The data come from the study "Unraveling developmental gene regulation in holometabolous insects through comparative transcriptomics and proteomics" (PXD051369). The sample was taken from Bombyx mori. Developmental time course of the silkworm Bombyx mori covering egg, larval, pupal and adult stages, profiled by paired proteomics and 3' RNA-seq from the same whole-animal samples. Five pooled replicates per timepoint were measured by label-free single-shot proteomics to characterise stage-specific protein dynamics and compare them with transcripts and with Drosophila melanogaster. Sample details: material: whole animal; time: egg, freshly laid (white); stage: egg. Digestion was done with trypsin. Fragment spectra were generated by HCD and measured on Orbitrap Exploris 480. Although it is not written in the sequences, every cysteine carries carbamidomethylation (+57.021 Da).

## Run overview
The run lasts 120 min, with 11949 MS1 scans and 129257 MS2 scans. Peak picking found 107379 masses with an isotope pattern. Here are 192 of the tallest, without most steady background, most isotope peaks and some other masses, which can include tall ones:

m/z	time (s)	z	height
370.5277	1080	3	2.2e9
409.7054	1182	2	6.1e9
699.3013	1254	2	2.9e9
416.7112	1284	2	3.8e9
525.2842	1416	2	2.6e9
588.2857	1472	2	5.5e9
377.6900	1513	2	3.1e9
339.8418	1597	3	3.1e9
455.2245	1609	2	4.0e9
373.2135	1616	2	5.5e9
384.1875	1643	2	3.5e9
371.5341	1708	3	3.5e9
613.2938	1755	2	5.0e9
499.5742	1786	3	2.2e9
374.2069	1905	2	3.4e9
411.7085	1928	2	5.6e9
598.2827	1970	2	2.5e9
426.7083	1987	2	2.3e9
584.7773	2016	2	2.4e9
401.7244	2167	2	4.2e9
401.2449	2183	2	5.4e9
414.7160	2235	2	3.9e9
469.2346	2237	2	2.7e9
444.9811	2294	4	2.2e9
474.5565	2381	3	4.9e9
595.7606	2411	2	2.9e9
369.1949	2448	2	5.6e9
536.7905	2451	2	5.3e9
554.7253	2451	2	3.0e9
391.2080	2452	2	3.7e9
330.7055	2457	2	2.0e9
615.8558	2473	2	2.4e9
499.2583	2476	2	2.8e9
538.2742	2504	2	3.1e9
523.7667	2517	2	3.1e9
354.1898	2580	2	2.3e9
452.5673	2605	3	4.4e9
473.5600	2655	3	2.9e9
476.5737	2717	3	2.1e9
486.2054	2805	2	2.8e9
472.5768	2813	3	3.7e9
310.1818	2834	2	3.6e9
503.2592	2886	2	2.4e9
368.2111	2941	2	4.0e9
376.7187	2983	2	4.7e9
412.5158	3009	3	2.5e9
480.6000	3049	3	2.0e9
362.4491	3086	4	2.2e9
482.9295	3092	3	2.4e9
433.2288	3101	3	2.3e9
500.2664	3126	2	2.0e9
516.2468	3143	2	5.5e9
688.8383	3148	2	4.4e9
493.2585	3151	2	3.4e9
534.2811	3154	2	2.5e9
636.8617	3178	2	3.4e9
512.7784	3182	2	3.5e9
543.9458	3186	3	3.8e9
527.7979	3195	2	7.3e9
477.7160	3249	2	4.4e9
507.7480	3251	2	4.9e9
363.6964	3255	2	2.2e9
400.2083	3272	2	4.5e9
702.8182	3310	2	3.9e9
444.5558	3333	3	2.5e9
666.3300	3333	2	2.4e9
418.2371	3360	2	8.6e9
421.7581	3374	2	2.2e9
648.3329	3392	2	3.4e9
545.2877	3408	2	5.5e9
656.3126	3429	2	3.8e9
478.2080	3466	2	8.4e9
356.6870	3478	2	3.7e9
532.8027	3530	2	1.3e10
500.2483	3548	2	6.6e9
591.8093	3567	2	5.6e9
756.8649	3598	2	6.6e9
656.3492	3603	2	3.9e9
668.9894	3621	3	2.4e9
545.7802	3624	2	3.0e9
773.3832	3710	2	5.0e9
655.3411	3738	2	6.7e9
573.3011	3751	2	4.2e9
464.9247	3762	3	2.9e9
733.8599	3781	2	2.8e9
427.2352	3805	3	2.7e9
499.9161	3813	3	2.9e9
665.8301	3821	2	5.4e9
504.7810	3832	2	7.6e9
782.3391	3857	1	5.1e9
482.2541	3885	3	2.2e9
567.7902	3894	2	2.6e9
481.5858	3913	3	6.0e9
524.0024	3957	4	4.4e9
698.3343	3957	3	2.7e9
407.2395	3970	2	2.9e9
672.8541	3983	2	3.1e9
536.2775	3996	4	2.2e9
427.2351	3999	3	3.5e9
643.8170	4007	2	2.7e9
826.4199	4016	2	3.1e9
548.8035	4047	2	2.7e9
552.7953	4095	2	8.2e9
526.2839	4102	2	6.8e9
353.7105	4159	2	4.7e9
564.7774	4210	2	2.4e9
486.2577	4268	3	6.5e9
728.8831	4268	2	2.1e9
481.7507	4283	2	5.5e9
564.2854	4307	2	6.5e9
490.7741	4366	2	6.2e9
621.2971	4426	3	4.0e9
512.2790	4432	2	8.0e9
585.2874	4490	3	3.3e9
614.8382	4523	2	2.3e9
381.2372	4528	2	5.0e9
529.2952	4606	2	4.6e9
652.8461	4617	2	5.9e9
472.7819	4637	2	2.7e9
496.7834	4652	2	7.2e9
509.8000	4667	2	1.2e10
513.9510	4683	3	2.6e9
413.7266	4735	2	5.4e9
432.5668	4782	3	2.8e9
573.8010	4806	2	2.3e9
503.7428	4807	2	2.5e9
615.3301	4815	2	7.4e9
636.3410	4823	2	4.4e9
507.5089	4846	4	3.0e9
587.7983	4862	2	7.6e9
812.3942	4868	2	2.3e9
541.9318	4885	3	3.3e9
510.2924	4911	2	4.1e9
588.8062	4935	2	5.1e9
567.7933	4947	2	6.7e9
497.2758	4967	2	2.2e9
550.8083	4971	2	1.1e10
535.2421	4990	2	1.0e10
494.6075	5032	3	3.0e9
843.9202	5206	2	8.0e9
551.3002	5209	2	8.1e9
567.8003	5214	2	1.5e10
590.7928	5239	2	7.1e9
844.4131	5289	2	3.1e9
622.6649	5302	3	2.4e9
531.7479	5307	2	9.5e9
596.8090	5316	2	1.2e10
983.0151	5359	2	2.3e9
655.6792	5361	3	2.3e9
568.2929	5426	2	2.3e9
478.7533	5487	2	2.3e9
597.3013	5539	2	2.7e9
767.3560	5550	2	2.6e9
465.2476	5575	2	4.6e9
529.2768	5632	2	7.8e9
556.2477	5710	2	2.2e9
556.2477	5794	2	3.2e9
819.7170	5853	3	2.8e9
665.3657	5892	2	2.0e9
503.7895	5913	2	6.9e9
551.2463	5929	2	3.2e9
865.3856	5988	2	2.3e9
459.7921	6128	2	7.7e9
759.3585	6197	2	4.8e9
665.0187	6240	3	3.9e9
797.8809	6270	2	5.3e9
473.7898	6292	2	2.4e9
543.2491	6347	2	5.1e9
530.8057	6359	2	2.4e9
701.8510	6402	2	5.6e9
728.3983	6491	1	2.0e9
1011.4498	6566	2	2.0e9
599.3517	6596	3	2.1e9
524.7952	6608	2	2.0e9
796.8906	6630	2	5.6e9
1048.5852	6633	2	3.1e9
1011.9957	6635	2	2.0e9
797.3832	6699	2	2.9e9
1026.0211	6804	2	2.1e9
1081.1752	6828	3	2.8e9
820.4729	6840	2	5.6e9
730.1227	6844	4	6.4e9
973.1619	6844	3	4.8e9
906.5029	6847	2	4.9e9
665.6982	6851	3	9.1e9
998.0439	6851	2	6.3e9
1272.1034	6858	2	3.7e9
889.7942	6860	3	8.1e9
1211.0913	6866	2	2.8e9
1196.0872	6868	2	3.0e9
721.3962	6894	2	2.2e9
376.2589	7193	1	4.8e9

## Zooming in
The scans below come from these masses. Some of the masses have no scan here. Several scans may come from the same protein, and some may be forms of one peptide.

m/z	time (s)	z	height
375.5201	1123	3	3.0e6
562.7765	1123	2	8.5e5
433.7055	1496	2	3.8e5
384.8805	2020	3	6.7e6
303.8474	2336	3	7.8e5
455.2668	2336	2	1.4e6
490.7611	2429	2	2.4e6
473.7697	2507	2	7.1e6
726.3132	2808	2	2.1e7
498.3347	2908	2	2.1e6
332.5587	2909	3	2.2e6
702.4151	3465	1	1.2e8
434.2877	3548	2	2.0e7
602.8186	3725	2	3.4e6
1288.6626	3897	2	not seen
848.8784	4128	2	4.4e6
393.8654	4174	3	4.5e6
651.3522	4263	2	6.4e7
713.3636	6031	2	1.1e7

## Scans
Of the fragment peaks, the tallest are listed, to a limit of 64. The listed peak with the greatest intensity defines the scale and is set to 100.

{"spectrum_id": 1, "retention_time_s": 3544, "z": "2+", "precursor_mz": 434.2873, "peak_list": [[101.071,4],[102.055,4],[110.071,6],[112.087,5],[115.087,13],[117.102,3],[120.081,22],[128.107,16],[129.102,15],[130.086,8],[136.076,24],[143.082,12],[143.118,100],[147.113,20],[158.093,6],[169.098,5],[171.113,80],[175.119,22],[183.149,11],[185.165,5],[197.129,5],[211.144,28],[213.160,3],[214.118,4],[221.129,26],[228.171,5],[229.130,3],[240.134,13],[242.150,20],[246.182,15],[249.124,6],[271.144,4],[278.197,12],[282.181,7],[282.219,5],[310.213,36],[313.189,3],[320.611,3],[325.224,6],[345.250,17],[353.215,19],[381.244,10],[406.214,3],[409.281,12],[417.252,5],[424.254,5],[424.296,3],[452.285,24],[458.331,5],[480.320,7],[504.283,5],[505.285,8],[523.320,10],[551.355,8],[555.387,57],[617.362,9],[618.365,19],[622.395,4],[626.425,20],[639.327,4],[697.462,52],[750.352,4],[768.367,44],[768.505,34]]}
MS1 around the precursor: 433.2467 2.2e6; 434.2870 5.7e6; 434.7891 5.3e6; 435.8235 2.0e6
Proposed sequence: VAAAPLVVK (confidence 0.99)
From: 60S ribosomal protein L7a (RpL7A, Q5UAT3)
Peaks accounted for: 115.09 (internal AA-CO) | 129.10 (y1-H2O) | 130.09 (y1-NH3) | 143.08 (internal AA) | 143.12 (a2) | 147.11 (y1) | 169.10 (internal AP) | 171.11 (b2) | 183.15 (internal PL-CO) | 185.17 (internal LV-CO) | 211.14 (internal PL) | 213.16 (internal LV) | 214.12 (internal AAA) | 228.17 (y2-H2O) | 240.13 (internal AAP) | 242.15 (b3) | 246.18 (y2) | 278.20 (y5++) | 282.18 (internal APL) | 310.21 (internal PLV) | 313.19 (b4) | 345.25 (y3) | 409.28 (internal PLVV) | 458.33 (y4) | 523.32 (b6) | 555.39 (y5) | 622.40 (b7) | 626.43 (y6) | 697.46 (y7) | 768.51 (y8)

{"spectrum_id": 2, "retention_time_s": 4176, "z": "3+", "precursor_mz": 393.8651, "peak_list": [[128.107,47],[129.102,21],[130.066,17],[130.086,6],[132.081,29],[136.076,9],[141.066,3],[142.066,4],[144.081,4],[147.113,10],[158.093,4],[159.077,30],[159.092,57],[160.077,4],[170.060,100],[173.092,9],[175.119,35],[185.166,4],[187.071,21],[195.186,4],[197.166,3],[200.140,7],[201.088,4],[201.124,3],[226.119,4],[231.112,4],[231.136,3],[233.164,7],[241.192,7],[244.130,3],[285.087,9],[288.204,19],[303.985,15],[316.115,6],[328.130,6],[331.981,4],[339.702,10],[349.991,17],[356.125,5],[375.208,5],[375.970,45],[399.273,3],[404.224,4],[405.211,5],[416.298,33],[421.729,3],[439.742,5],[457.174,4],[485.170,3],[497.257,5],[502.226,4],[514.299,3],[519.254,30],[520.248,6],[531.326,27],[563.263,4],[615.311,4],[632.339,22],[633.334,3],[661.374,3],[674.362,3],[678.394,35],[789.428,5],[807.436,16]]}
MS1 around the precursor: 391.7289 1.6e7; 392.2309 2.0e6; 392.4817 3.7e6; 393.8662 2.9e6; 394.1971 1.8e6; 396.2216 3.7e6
Proposed sequence: WDAEFDKLR (confidence 0.99)
From: AP-3 complex subunit beta (A0A8R2R759)
Peaks accounted for: 158.09 (y1-NH3) | 159.09 (imm. W) | 175.12 (y1) | 200.14 (y3-NH3++) | 288.20 (y2) | 316.12 (internal DAE) | 339.70 (y5++) | 399.27 (y3-NH3) | 404.22 (y6++) | 416.30 (y3) | 439.74 (y7++) | 497.26 (y8++) | 514.30 (y4-NH3) | 531.33 (y4) | 661.37 (y5-NH3) | 678.39 (y5) | 789.43 (y6-H2O) | 807.44 (y6)

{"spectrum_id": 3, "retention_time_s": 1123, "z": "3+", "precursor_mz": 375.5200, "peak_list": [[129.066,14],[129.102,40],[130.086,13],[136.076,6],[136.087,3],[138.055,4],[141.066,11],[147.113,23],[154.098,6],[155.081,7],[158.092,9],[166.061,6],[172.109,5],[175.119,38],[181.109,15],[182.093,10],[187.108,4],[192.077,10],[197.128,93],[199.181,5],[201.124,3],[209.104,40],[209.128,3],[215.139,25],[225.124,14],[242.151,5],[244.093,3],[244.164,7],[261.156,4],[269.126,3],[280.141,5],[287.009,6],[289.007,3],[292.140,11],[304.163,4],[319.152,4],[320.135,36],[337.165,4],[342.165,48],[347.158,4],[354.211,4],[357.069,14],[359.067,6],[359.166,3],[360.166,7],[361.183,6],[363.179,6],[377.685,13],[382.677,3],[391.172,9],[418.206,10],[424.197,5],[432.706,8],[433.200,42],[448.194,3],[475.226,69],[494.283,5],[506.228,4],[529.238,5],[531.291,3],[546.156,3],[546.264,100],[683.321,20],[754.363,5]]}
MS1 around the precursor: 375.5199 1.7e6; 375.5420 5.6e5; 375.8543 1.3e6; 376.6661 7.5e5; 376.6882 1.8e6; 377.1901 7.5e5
Proposed sequence: ELQAHAGGGER (confidence 0.99)
From: AP-3 complex subunit beta (A0A8R2R759)
Peaks accounted for: 129.07 (internal AG) | 158.09 (y1-NH3) | 175.12 (y1) | 181.11 (internal AH-CO) | 209.10 (internal AH) | 215.14 (a2) | 225.12 (b2-H2O) | 242.15 (internal LQ) | 244.09 (internal GGE) | 280.14 (internal AHA) | 304.16 (y2) | 337.17 (internal QAH) | 342.17 (y7++) | 361.18 (y3) | 377.69 (y8++) | 418.21 (y4) | 432.71 (y9-H2O++) | 433.20 (y9-NH3++) | 475.23 (y5) | 529.24 (y6-NH3) | 546.26 (y6) | 683.32 (y7) | 754.36 (y8)

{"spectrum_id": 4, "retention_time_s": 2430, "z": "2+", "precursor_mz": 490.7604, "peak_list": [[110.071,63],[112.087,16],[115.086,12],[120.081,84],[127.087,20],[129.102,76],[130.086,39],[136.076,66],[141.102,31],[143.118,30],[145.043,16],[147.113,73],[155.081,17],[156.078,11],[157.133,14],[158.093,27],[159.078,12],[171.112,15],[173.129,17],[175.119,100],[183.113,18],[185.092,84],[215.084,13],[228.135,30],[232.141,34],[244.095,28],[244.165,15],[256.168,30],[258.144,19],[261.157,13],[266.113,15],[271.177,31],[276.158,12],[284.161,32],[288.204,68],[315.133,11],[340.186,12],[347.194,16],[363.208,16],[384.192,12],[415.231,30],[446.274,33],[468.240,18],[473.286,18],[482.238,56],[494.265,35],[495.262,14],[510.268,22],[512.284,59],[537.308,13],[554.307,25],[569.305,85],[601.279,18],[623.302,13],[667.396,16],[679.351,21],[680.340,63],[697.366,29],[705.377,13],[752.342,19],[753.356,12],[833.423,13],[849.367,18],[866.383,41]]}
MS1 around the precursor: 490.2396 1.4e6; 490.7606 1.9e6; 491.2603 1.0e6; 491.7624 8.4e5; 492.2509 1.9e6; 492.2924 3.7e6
Proposed sequence: [Acetyl]-AAVQGPPGNK (confidence 0.99)
From: Cleavage and polyadenylation specificity factor subunit 5 (732888, Q1HQ96)
Peaks accounted for: 129.10 (y1-H2O) | 130.09 (y1-NH3) | 147.11 (y1) | 185.09 (b2) | 256.17 (a3) | 261.16 (y2) | 284.16 (b3) | 415.23 (y4) | 495.26 (y5-NH3) | 512.28 (y5) | 569.31 (y6) | 680.34 (y7-NH3) | 697.37 (y7)

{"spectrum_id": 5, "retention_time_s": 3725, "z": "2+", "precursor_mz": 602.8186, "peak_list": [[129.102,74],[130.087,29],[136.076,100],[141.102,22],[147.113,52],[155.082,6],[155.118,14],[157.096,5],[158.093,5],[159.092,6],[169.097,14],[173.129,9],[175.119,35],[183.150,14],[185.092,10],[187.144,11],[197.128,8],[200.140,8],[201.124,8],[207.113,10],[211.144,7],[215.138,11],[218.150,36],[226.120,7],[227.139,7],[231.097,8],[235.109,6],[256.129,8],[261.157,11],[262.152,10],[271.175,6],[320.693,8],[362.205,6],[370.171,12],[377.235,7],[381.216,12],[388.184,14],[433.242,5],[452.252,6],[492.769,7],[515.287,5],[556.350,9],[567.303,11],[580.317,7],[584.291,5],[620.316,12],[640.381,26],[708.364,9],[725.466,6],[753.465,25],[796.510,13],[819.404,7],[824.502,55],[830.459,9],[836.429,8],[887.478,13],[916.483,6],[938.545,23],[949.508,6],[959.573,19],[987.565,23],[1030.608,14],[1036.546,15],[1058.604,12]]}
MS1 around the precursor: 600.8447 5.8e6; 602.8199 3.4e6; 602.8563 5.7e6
Proposed sequence: APSLQQFATNK (confidence 0.99)
From: Sec16 Sec23-binding domain-containing protein (A0A8R2M0M4)
Peaks accounted for: 129.10 (y1-H2O) | 130.09 (y1-NH3) | 141.10 (a2) | 147.11 (y1) | 169.10 (b2) | 256.13 (b3) | 261.16 (y2) | 362.21 (y3) | 433.24 (y4) | 567.30 (y10++) | 708.36 (y6) | 819.40 (y7-NH3) | 836.43 (y7) | 949.51 (y8) | 1036.55 (y9)

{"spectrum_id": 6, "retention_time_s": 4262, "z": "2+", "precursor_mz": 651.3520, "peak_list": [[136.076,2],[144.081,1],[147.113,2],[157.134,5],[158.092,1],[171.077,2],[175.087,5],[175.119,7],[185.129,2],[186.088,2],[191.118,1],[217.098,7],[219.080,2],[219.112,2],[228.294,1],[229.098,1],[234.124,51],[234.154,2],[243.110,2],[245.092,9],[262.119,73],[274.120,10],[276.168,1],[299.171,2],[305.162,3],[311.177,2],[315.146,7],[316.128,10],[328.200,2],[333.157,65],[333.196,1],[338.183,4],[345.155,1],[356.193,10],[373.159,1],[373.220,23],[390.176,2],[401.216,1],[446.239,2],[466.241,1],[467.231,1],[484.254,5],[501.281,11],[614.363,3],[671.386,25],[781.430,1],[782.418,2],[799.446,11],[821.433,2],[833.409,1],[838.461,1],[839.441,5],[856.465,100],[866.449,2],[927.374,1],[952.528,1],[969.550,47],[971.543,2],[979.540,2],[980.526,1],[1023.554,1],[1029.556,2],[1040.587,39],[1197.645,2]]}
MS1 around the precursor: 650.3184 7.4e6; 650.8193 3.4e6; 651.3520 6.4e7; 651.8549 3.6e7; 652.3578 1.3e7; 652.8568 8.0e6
Proposed sequence: NFAIGQGIQPTR (confidence 0.99)
From: 60S ribosomal protein L7a (RpL7A, Q5UAT3)
Peaks accounted for: 157.13 (internal AI-CO) | 158.09 (y1-NH3) | 175.12 (y1) | 185.13 (internal AI) | 186.09 (internal GQ) | 191.12 (internal FA-CO) | 219.11 (internal FA) | 234.12 (a2) | 243.11 (internal GQG) | 245.09 (b2-NH3) | 262.12 (b2) | 276.17 (y2) | 299.17 (internal IGQ) | 305.16 (a3) | 315.15 (b3-H2O) | 316.13 (b3-NH3) | 333.16 (b3) | 356.19 (y3-NH3) | 373.22 (y3) | 446.24 (b4) | 484.25 (y4-NH3) | 501.28 (y4) | 614.36 (y5) | 671.39 (y6) | 781.43 (y7-H2O) | 782.42 (y7-NH3) | 799.45 (y7) | 838.46 (y8-H2O) | 839.44 (y8-NH3) | 856.47 (y8) | 952.53 (y9-NH3) | 969.55 (y9) | 1023.55 (y10-NH3) | 1040.59 (y10)

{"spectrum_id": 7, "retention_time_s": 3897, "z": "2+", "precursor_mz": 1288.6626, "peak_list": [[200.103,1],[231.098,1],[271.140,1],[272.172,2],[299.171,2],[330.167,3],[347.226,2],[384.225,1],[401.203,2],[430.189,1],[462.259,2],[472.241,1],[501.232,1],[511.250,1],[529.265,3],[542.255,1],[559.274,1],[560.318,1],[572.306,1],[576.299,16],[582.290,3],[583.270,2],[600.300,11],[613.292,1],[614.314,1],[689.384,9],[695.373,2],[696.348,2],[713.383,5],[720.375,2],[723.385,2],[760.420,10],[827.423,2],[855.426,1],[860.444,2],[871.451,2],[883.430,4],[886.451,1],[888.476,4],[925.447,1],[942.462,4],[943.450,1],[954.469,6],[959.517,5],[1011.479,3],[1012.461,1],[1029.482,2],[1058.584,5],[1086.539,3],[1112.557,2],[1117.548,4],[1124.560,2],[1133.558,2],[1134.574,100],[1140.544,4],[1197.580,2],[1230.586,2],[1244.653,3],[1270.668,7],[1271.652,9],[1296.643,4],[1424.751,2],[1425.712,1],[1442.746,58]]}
Proposed sequence: none found

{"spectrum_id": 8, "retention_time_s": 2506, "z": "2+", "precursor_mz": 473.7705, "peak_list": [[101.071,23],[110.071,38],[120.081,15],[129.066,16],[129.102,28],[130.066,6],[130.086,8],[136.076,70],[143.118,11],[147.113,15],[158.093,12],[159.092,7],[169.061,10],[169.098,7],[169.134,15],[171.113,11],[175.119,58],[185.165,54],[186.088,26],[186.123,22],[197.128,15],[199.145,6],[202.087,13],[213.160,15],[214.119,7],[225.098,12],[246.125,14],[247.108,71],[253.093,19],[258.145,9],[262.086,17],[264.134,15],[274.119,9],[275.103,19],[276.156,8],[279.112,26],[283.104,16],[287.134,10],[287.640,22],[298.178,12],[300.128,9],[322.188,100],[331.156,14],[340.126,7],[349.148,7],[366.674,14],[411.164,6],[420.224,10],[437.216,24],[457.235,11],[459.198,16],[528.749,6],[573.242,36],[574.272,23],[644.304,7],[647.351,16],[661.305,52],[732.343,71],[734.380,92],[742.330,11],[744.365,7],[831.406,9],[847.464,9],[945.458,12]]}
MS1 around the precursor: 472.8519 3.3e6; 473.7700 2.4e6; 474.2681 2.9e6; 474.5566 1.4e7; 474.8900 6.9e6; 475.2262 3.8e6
Proposed sequence: VLSGGLSASR (confidence 0.99)
From: AP-3 complex subunit beta (A0A8R2R759)
Peaks accounted for: 158.09 (y1-NH3) | 175.12 (y1) | 185.17 (a2) | 213.16 (b2) | 420.22 (y4) | 647.35 (y7) | 734.38 (y8) | 847.46 (y9)
Probably co-isolated: QYGQNVASHDFR, charge 3, m/z 474.56; its peaks: 322.19 (y2) | 349.15 (b3) | 437.22 (y3) | 574.27 (y4) | 661.31 (y5) | 732.34 (y6) | 831.41 (y7) | 945.46 (y8)

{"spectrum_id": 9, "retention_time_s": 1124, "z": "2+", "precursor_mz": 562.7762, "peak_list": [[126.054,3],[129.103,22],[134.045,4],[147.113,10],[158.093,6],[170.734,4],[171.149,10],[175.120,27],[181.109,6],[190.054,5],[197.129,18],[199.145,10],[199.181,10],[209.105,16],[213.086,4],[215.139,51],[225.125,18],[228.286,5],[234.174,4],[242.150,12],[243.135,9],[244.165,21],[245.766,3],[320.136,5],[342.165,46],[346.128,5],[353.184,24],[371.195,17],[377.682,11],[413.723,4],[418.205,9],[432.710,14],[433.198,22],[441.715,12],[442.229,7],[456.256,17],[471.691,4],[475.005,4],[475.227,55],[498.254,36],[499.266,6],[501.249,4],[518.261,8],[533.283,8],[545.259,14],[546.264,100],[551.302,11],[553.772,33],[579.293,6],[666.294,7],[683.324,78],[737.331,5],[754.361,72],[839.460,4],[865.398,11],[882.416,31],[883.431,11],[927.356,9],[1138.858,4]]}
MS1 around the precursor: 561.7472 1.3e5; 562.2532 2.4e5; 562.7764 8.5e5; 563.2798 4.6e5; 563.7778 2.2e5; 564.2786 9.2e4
The same neutral mass as scan 3, in a different charge state and at about the same time. Shared peaks include that scan's y1, y4, y5, y6, y7, y7++, y8 and y8++.
Proposed sequence: ELQAHAGGGER (confidence 0.99)
From: AP-3 complex subunit beta (A0A8R2R759)
Peaks accounted for: 158.09 (y1-NH3) | 175.12 (y1) | 181.11 (internal AH-CO) | 209.11 (internal AH) | 215.14 (a2) | 225.13 (b2-H2O) | 242.15 (internal LQ) | 243.14 (b2) | 342.17 (y7++) | 353.18 (b3-H2O) | 371.20 (b3) | 377.68 (y8++) | 418.21 (y4) | 432.71 (y9-H2O++) | 433.20 (y9-NH3++) | 441.72 (y9++) | 442.23 (b4) | 475.23 (y5) | 498.25 (y10++) | 546.26 (y6) | 553.77 (precursor-H2O++) | 579.29 (b5) | 666.29 (y7-NH3) | 683.32 (y7) | 737.33 (y8-NH3) | 754.36 (y8) | 865.40 (y9-NH3) | 882.42 (y9)

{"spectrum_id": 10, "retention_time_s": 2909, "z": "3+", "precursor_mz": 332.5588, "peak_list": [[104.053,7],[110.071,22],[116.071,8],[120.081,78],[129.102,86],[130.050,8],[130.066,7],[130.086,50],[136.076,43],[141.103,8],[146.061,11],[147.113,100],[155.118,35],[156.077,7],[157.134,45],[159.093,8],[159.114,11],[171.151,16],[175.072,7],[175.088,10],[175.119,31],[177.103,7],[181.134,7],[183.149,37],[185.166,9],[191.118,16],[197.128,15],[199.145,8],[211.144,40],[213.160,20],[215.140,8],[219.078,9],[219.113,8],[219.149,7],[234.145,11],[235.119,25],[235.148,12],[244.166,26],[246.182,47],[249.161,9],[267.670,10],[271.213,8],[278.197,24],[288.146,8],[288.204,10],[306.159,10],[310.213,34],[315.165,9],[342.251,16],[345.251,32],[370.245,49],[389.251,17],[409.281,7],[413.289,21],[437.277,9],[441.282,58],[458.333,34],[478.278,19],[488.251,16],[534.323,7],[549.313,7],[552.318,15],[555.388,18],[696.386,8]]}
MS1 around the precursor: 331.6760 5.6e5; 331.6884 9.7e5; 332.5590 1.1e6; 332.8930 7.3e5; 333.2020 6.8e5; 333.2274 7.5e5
Against scan 1, the neutral mass is about 128.09 Da heavier. The peaks in common include that scan's y1, y2, y3, y4, y5 and y5++. Shifted by that mass: scan 1's b3 to 370.25 (b4 here), b4 to 441.28 (b5 here).
Proposed sequence: KVAAAPLVVK (confidence 0.99)
From: 60S ribosomal protein L7a (RpL7A, Q5UAT3)
Peaks accounted for: 129.10 (y1-H2O) | 130.09 (y1-NH3) | 141.10 (b3-H2O++) | 147.11 (y1) | 211.14 (b2-NH3) | 246.18 (y2) | 271.21 (a3) | 278.20 (y5++) | 310.21 (internal PLV) | 342.25 (a4) | 345.25 (y3) | 370.25 (b4) | 409.28 (internal PLVV) | 413.29 (a5) | 441.28 (b5) | 458.33 (y4) | 555.39 (y5)

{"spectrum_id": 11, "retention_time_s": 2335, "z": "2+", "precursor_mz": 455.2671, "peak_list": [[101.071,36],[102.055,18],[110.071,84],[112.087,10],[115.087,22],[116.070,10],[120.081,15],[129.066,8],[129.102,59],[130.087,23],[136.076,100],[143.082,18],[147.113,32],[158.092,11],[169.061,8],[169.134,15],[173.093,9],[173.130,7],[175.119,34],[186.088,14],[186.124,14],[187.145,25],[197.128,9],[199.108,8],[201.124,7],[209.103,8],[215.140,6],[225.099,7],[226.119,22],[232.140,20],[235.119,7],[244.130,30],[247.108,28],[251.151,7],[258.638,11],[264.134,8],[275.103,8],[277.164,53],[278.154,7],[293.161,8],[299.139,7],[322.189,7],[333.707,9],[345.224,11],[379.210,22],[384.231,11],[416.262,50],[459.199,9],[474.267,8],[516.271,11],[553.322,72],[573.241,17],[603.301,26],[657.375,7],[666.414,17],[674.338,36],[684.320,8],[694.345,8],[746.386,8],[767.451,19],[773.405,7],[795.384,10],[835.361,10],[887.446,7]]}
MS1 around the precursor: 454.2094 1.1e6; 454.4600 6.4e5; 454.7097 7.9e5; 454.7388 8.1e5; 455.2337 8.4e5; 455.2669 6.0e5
Proposed sequence: AATLHALGR (confidence 0.99)
From: AP-3 complex subunit beta (A0A8R2R759)
Peaks accounted for: 110.07 (imm. H) | 112.09 (imm. R-NH3) | 115.09 (a2) | 143.08 (b2) | 158.09 (y1-NH3) | 175.12 (y1) | 226.12 (b3-H2O) | 232.14 (y2) | 244.13 (b3) | 277.16 (y5++) | 322.19 (internal LHA) | 333.71 (y6++) | 345.22 (y3) | 379.21 (internal HALG) | 384.23 (y7++) | 416.26 (y4) | 553.32 (y5) | 767.45 (y7)

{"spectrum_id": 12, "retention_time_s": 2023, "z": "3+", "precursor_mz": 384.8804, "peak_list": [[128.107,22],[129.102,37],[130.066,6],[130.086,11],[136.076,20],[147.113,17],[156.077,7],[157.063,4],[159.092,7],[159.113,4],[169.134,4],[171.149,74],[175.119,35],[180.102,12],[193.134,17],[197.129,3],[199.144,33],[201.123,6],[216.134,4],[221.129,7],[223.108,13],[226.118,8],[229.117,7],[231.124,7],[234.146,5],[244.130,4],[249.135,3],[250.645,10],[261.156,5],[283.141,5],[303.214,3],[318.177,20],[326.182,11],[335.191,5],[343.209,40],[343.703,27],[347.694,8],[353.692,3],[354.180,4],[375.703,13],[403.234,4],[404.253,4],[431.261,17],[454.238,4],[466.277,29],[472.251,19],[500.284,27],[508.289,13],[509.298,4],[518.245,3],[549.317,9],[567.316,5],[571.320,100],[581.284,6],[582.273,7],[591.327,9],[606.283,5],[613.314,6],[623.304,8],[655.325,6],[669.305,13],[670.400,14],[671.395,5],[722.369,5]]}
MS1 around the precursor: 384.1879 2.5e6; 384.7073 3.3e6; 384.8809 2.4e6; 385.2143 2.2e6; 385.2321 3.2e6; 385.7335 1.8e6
Proposed sequence: KHWGGGVLGNK (confidence 0.90)
From: 60S ribosomal protein L7a (RpL7A, Q5UAT3)
Peaks accounted for: 129.10 (y1-H2O) | 130.09 (y1-NH3) | 147.11 (y1) | 159.09 (imm. W) | 216.13 (y4++) | 244.13 (y2-NH3) | 249.14 (b2-NH3) | 261.16 (y2) | 318.18 (y3) | 431.26 (y4) | 606.28 (b6-NH3) | 623.30 (b6) | 722.37 (b7)

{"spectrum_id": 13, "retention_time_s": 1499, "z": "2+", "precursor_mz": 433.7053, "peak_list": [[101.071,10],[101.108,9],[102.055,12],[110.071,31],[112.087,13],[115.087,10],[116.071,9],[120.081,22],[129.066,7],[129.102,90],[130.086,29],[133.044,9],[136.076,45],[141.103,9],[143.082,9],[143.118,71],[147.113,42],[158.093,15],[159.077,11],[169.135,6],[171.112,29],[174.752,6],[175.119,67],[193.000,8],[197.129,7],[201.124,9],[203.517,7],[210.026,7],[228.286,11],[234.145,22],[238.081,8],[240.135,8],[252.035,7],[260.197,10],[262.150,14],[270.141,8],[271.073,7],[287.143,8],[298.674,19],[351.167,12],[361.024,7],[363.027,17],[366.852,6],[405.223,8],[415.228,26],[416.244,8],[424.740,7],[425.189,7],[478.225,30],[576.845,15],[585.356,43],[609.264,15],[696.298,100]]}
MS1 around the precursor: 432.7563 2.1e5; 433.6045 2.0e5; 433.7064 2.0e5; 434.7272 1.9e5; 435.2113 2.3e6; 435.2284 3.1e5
Proposed sequence: AVSMSESR (confidence 0.85)
From: AP-3 complex subunit beta (A0A8R2R759)
Peaks accounted for: 102.06 (imm. E) | 112.09 (imm. R-NH3) | 143.12 (a2) | 158.09 (y1-NH3) | 171.11 (b2) | 175.12 (y1) | 240.14 (b3-H2O) | 262.15 (y2) | 425.19 (precursor-NH3++) | 478.23 (y4) | 609.26 (y5) | 696.30 (y6)

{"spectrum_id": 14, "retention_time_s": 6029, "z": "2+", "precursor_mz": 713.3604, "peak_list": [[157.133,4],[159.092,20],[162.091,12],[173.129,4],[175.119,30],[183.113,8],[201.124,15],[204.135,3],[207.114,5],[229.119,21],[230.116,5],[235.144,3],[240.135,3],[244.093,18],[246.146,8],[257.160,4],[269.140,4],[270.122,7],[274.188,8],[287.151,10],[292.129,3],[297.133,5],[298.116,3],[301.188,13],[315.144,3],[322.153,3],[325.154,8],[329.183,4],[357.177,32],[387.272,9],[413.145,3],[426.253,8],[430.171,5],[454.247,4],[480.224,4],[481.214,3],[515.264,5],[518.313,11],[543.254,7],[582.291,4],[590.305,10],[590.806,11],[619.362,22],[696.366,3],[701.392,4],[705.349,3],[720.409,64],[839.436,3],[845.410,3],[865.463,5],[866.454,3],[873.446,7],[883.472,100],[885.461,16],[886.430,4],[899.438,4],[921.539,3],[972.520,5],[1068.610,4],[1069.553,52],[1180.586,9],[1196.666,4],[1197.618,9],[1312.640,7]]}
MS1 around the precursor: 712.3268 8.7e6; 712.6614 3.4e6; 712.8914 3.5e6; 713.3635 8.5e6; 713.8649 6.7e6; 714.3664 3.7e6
Proposed sequence: LDQWYTTMLVR (confidence 0.99)
From: Alpha-soluble NSF attachment protein (101743209, A0A8R2AG35)
Peaks accounted for: 159.09 (imm. W) | 175.12 (y1) | 201.12 (a2) | 229.12 (b2) | 244.09 (internal DQ) | 257.16 (y2-NH3) | 274.19 (y2) | 287.15 (internal QW-CO) | 315.14 (internal QW) | 329.18 (a3) | 357.18 (b3) | 387.27 (y3) | 430.17 (internal DQW) | 515.26 (a4) | 518.31 (y4) | 543.25 (b4) | 590.31 (y9-H2O++) | 590.81 (y9-H2O++ isotope) | 619.36 (y5) | 720.41 (y6) | 865.46 (y7-H2O) | 883.47 (y7) | 1069.55 (y8) | 1180.59 (y9-NH3) | 1197.62 (y9) | 1312.64 (y10)

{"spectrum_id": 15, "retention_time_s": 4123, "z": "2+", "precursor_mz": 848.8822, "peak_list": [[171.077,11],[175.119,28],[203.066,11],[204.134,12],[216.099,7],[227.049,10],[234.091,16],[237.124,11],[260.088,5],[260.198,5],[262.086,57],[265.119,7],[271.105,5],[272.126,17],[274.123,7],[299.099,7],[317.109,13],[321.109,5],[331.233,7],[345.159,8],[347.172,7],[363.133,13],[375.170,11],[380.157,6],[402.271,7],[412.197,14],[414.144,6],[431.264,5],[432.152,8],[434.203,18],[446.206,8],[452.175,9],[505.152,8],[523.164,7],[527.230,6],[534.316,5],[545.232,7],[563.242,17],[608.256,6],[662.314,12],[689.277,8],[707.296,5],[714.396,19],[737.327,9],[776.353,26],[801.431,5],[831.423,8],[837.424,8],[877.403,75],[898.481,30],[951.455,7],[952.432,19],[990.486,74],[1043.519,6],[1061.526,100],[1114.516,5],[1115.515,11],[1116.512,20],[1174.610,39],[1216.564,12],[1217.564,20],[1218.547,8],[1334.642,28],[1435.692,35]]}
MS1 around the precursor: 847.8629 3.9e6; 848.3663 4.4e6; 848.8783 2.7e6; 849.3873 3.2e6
Proposed sequence: TCTCLALTNVESGDR (confidence 0.99)
From: 60S ribosomal protein L7a (RpL7A, Q5UAT3)
Peaks accounted for: 175.12 (y1) | 216.10 (internal TN) | 234.09 (a2) | 260.09 (internal SGD) | 262.09 (b2) | 274.12 (internal CL) | 345.16 (internal CLA) | 347.17 (y3) | 363.13 (b3) | 375.17 (internal TCL) | 434.20 (y4) | 446.21 (internal TCLA) | 505.15 (b4-H2O) | 523.16 (b4) | 545.23 (y5-H2O) | 563.24 (y5) | 662.31 (y6) | 689.28 (b6-H2O) | 707.30 (b6) | 776.35 (y7) | 877.40 (y8) | 990.49 (y9) | 1043.52 (y10-H2O) | 1061.53 (y10) | 1116.51 (b10-H2O) | 1174.61 (y11) | 1334.64 (y12) | 1435.69 (y13)

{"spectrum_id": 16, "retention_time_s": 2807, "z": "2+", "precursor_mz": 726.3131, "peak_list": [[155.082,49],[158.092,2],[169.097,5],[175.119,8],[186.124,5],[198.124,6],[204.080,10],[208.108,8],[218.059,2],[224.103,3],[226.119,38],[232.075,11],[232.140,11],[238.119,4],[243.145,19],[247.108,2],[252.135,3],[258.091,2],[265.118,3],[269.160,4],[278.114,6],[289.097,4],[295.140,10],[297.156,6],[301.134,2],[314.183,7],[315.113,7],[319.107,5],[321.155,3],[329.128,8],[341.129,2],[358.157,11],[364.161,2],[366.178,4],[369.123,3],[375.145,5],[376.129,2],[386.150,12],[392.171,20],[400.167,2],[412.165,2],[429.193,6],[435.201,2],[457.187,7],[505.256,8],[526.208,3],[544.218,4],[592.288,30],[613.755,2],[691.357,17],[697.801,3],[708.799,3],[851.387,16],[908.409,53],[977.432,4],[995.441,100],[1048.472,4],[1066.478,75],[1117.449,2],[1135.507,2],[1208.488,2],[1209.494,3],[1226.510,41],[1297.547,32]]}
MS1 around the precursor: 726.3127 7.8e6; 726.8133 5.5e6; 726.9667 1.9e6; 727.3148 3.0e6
Proposed sequence: GPACASGCVSICGR (confidence 0.99)
From: Chorion class high-cysteine HCA protein 12 (P05687)
Peaks accounted for: 155.08 (b2) | 158.09 (y1-NH3) | 169.10 (internal PA) | 175.12 (y1) | 198.12 (a3) | 204.08 (internal AC-CO) | 208.11 (b3-H2O) | 218.06 (internal GC) | 226.12 (b3) | 232.08 (internal AC) | 232.14 (y2) | 319.11 (internal CAS) | 329.13 (internal PAC) | 358.16 (a4) | 375.15 (y3-NH3) | 376.13 (internal CASG) | 386.15 (b4) | 392.17 (y3) | 400.17 (internal PACA) | 429.19 (a5) | 457.19 (b5) | 505.26 (y4) | 526.21 (b6-H2O) | 544.22 (b6) | 592.29 (y5) | 613.76 (y11++) | 691.36 (y6) | 697.80 (y13++) | 851.39 (y7) | 908.41 (y8) | 977.43 (y9-H2O) | 995.44 (y9) | 1048.47 (y10-H2O) | 1066.48 (y10) | 1208.49 (y11-H2O) | 1209.49 (y11-H2O isotope) | 1226.51 (y11) | 1297.55 (y12)

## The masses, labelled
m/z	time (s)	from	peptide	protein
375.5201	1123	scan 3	ELQAHAGGGER	AP-3 complex subunit beta (A0A8R2R759)
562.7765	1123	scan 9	ELQAHAGGGER	AP-3 complex subunit beta (A0A8R2R759)
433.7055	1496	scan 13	AVSMSESR	AP-3 complex subunit beta (A0A8R2R759)
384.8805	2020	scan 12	KHWGGGVLGNK	RpL7A
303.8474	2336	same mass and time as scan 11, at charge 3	AATLHALGR	AP-3 complex subunit beta (A0A8R2R759)
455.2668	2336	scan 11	AATLHALGR	AP-3 complex subunit beta (A0A8R2R759)
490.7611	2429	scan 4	[Acetyl]-AAVQGPPGNK	Cleavage and polyadenylation specificity factor subunit 5 (Q1HQ96)
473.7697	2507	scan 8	VLSGGLSASR	AP-3 complex subunit beta (A0A8R2R759)
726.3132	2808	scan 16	GPACASGCVSICGR	Chorion class high-cysteine HCA protein 12 (P05687)
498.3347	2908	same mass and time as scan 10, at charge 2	KVAAAPLVVK	RpL7A
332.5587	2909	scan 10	KVAAAPLVVK	RpL7A
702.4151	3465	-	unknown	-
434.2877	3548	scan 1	VAAAPLVVK	RpL7A
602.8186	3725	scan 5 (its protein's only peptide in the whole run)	APSLQQFATNK	Sec16 Sec23-binding domain-containing protein (A0A8R2M0M4) (rests on one peptide)
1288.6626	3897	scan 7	unknown	-
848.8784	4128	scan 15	TCTCLALTNVESGDR	RpL7A
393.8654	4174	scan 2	WDAEFDKLR	AP-3 complex subunit beta (A0A8R2R759)
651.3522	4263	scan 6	NFAIGQGIQPTR	RpL7A
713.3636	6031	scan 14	LDQWYTTMLVR	Alpha-soluble NSF attachment protein (A0A8R2AG35)

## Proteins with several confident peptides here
- Scans 1, 6, 10, 12 and 15: 5 peptides of 60S ribosomal protein L7a (RpL7A, Q5UAT3). These scans cover residues 13-22, 40-51, 200-214 and 237-247 of its 268 residues.
- Scans 2, 3, 8, 9, 11 and 13: 5 peptides of AP-3 complex subunit beta (A0A8R2R759). These scans cover residues 401-411, 415-423, 829-838 and 937-953 of its 1046 residues.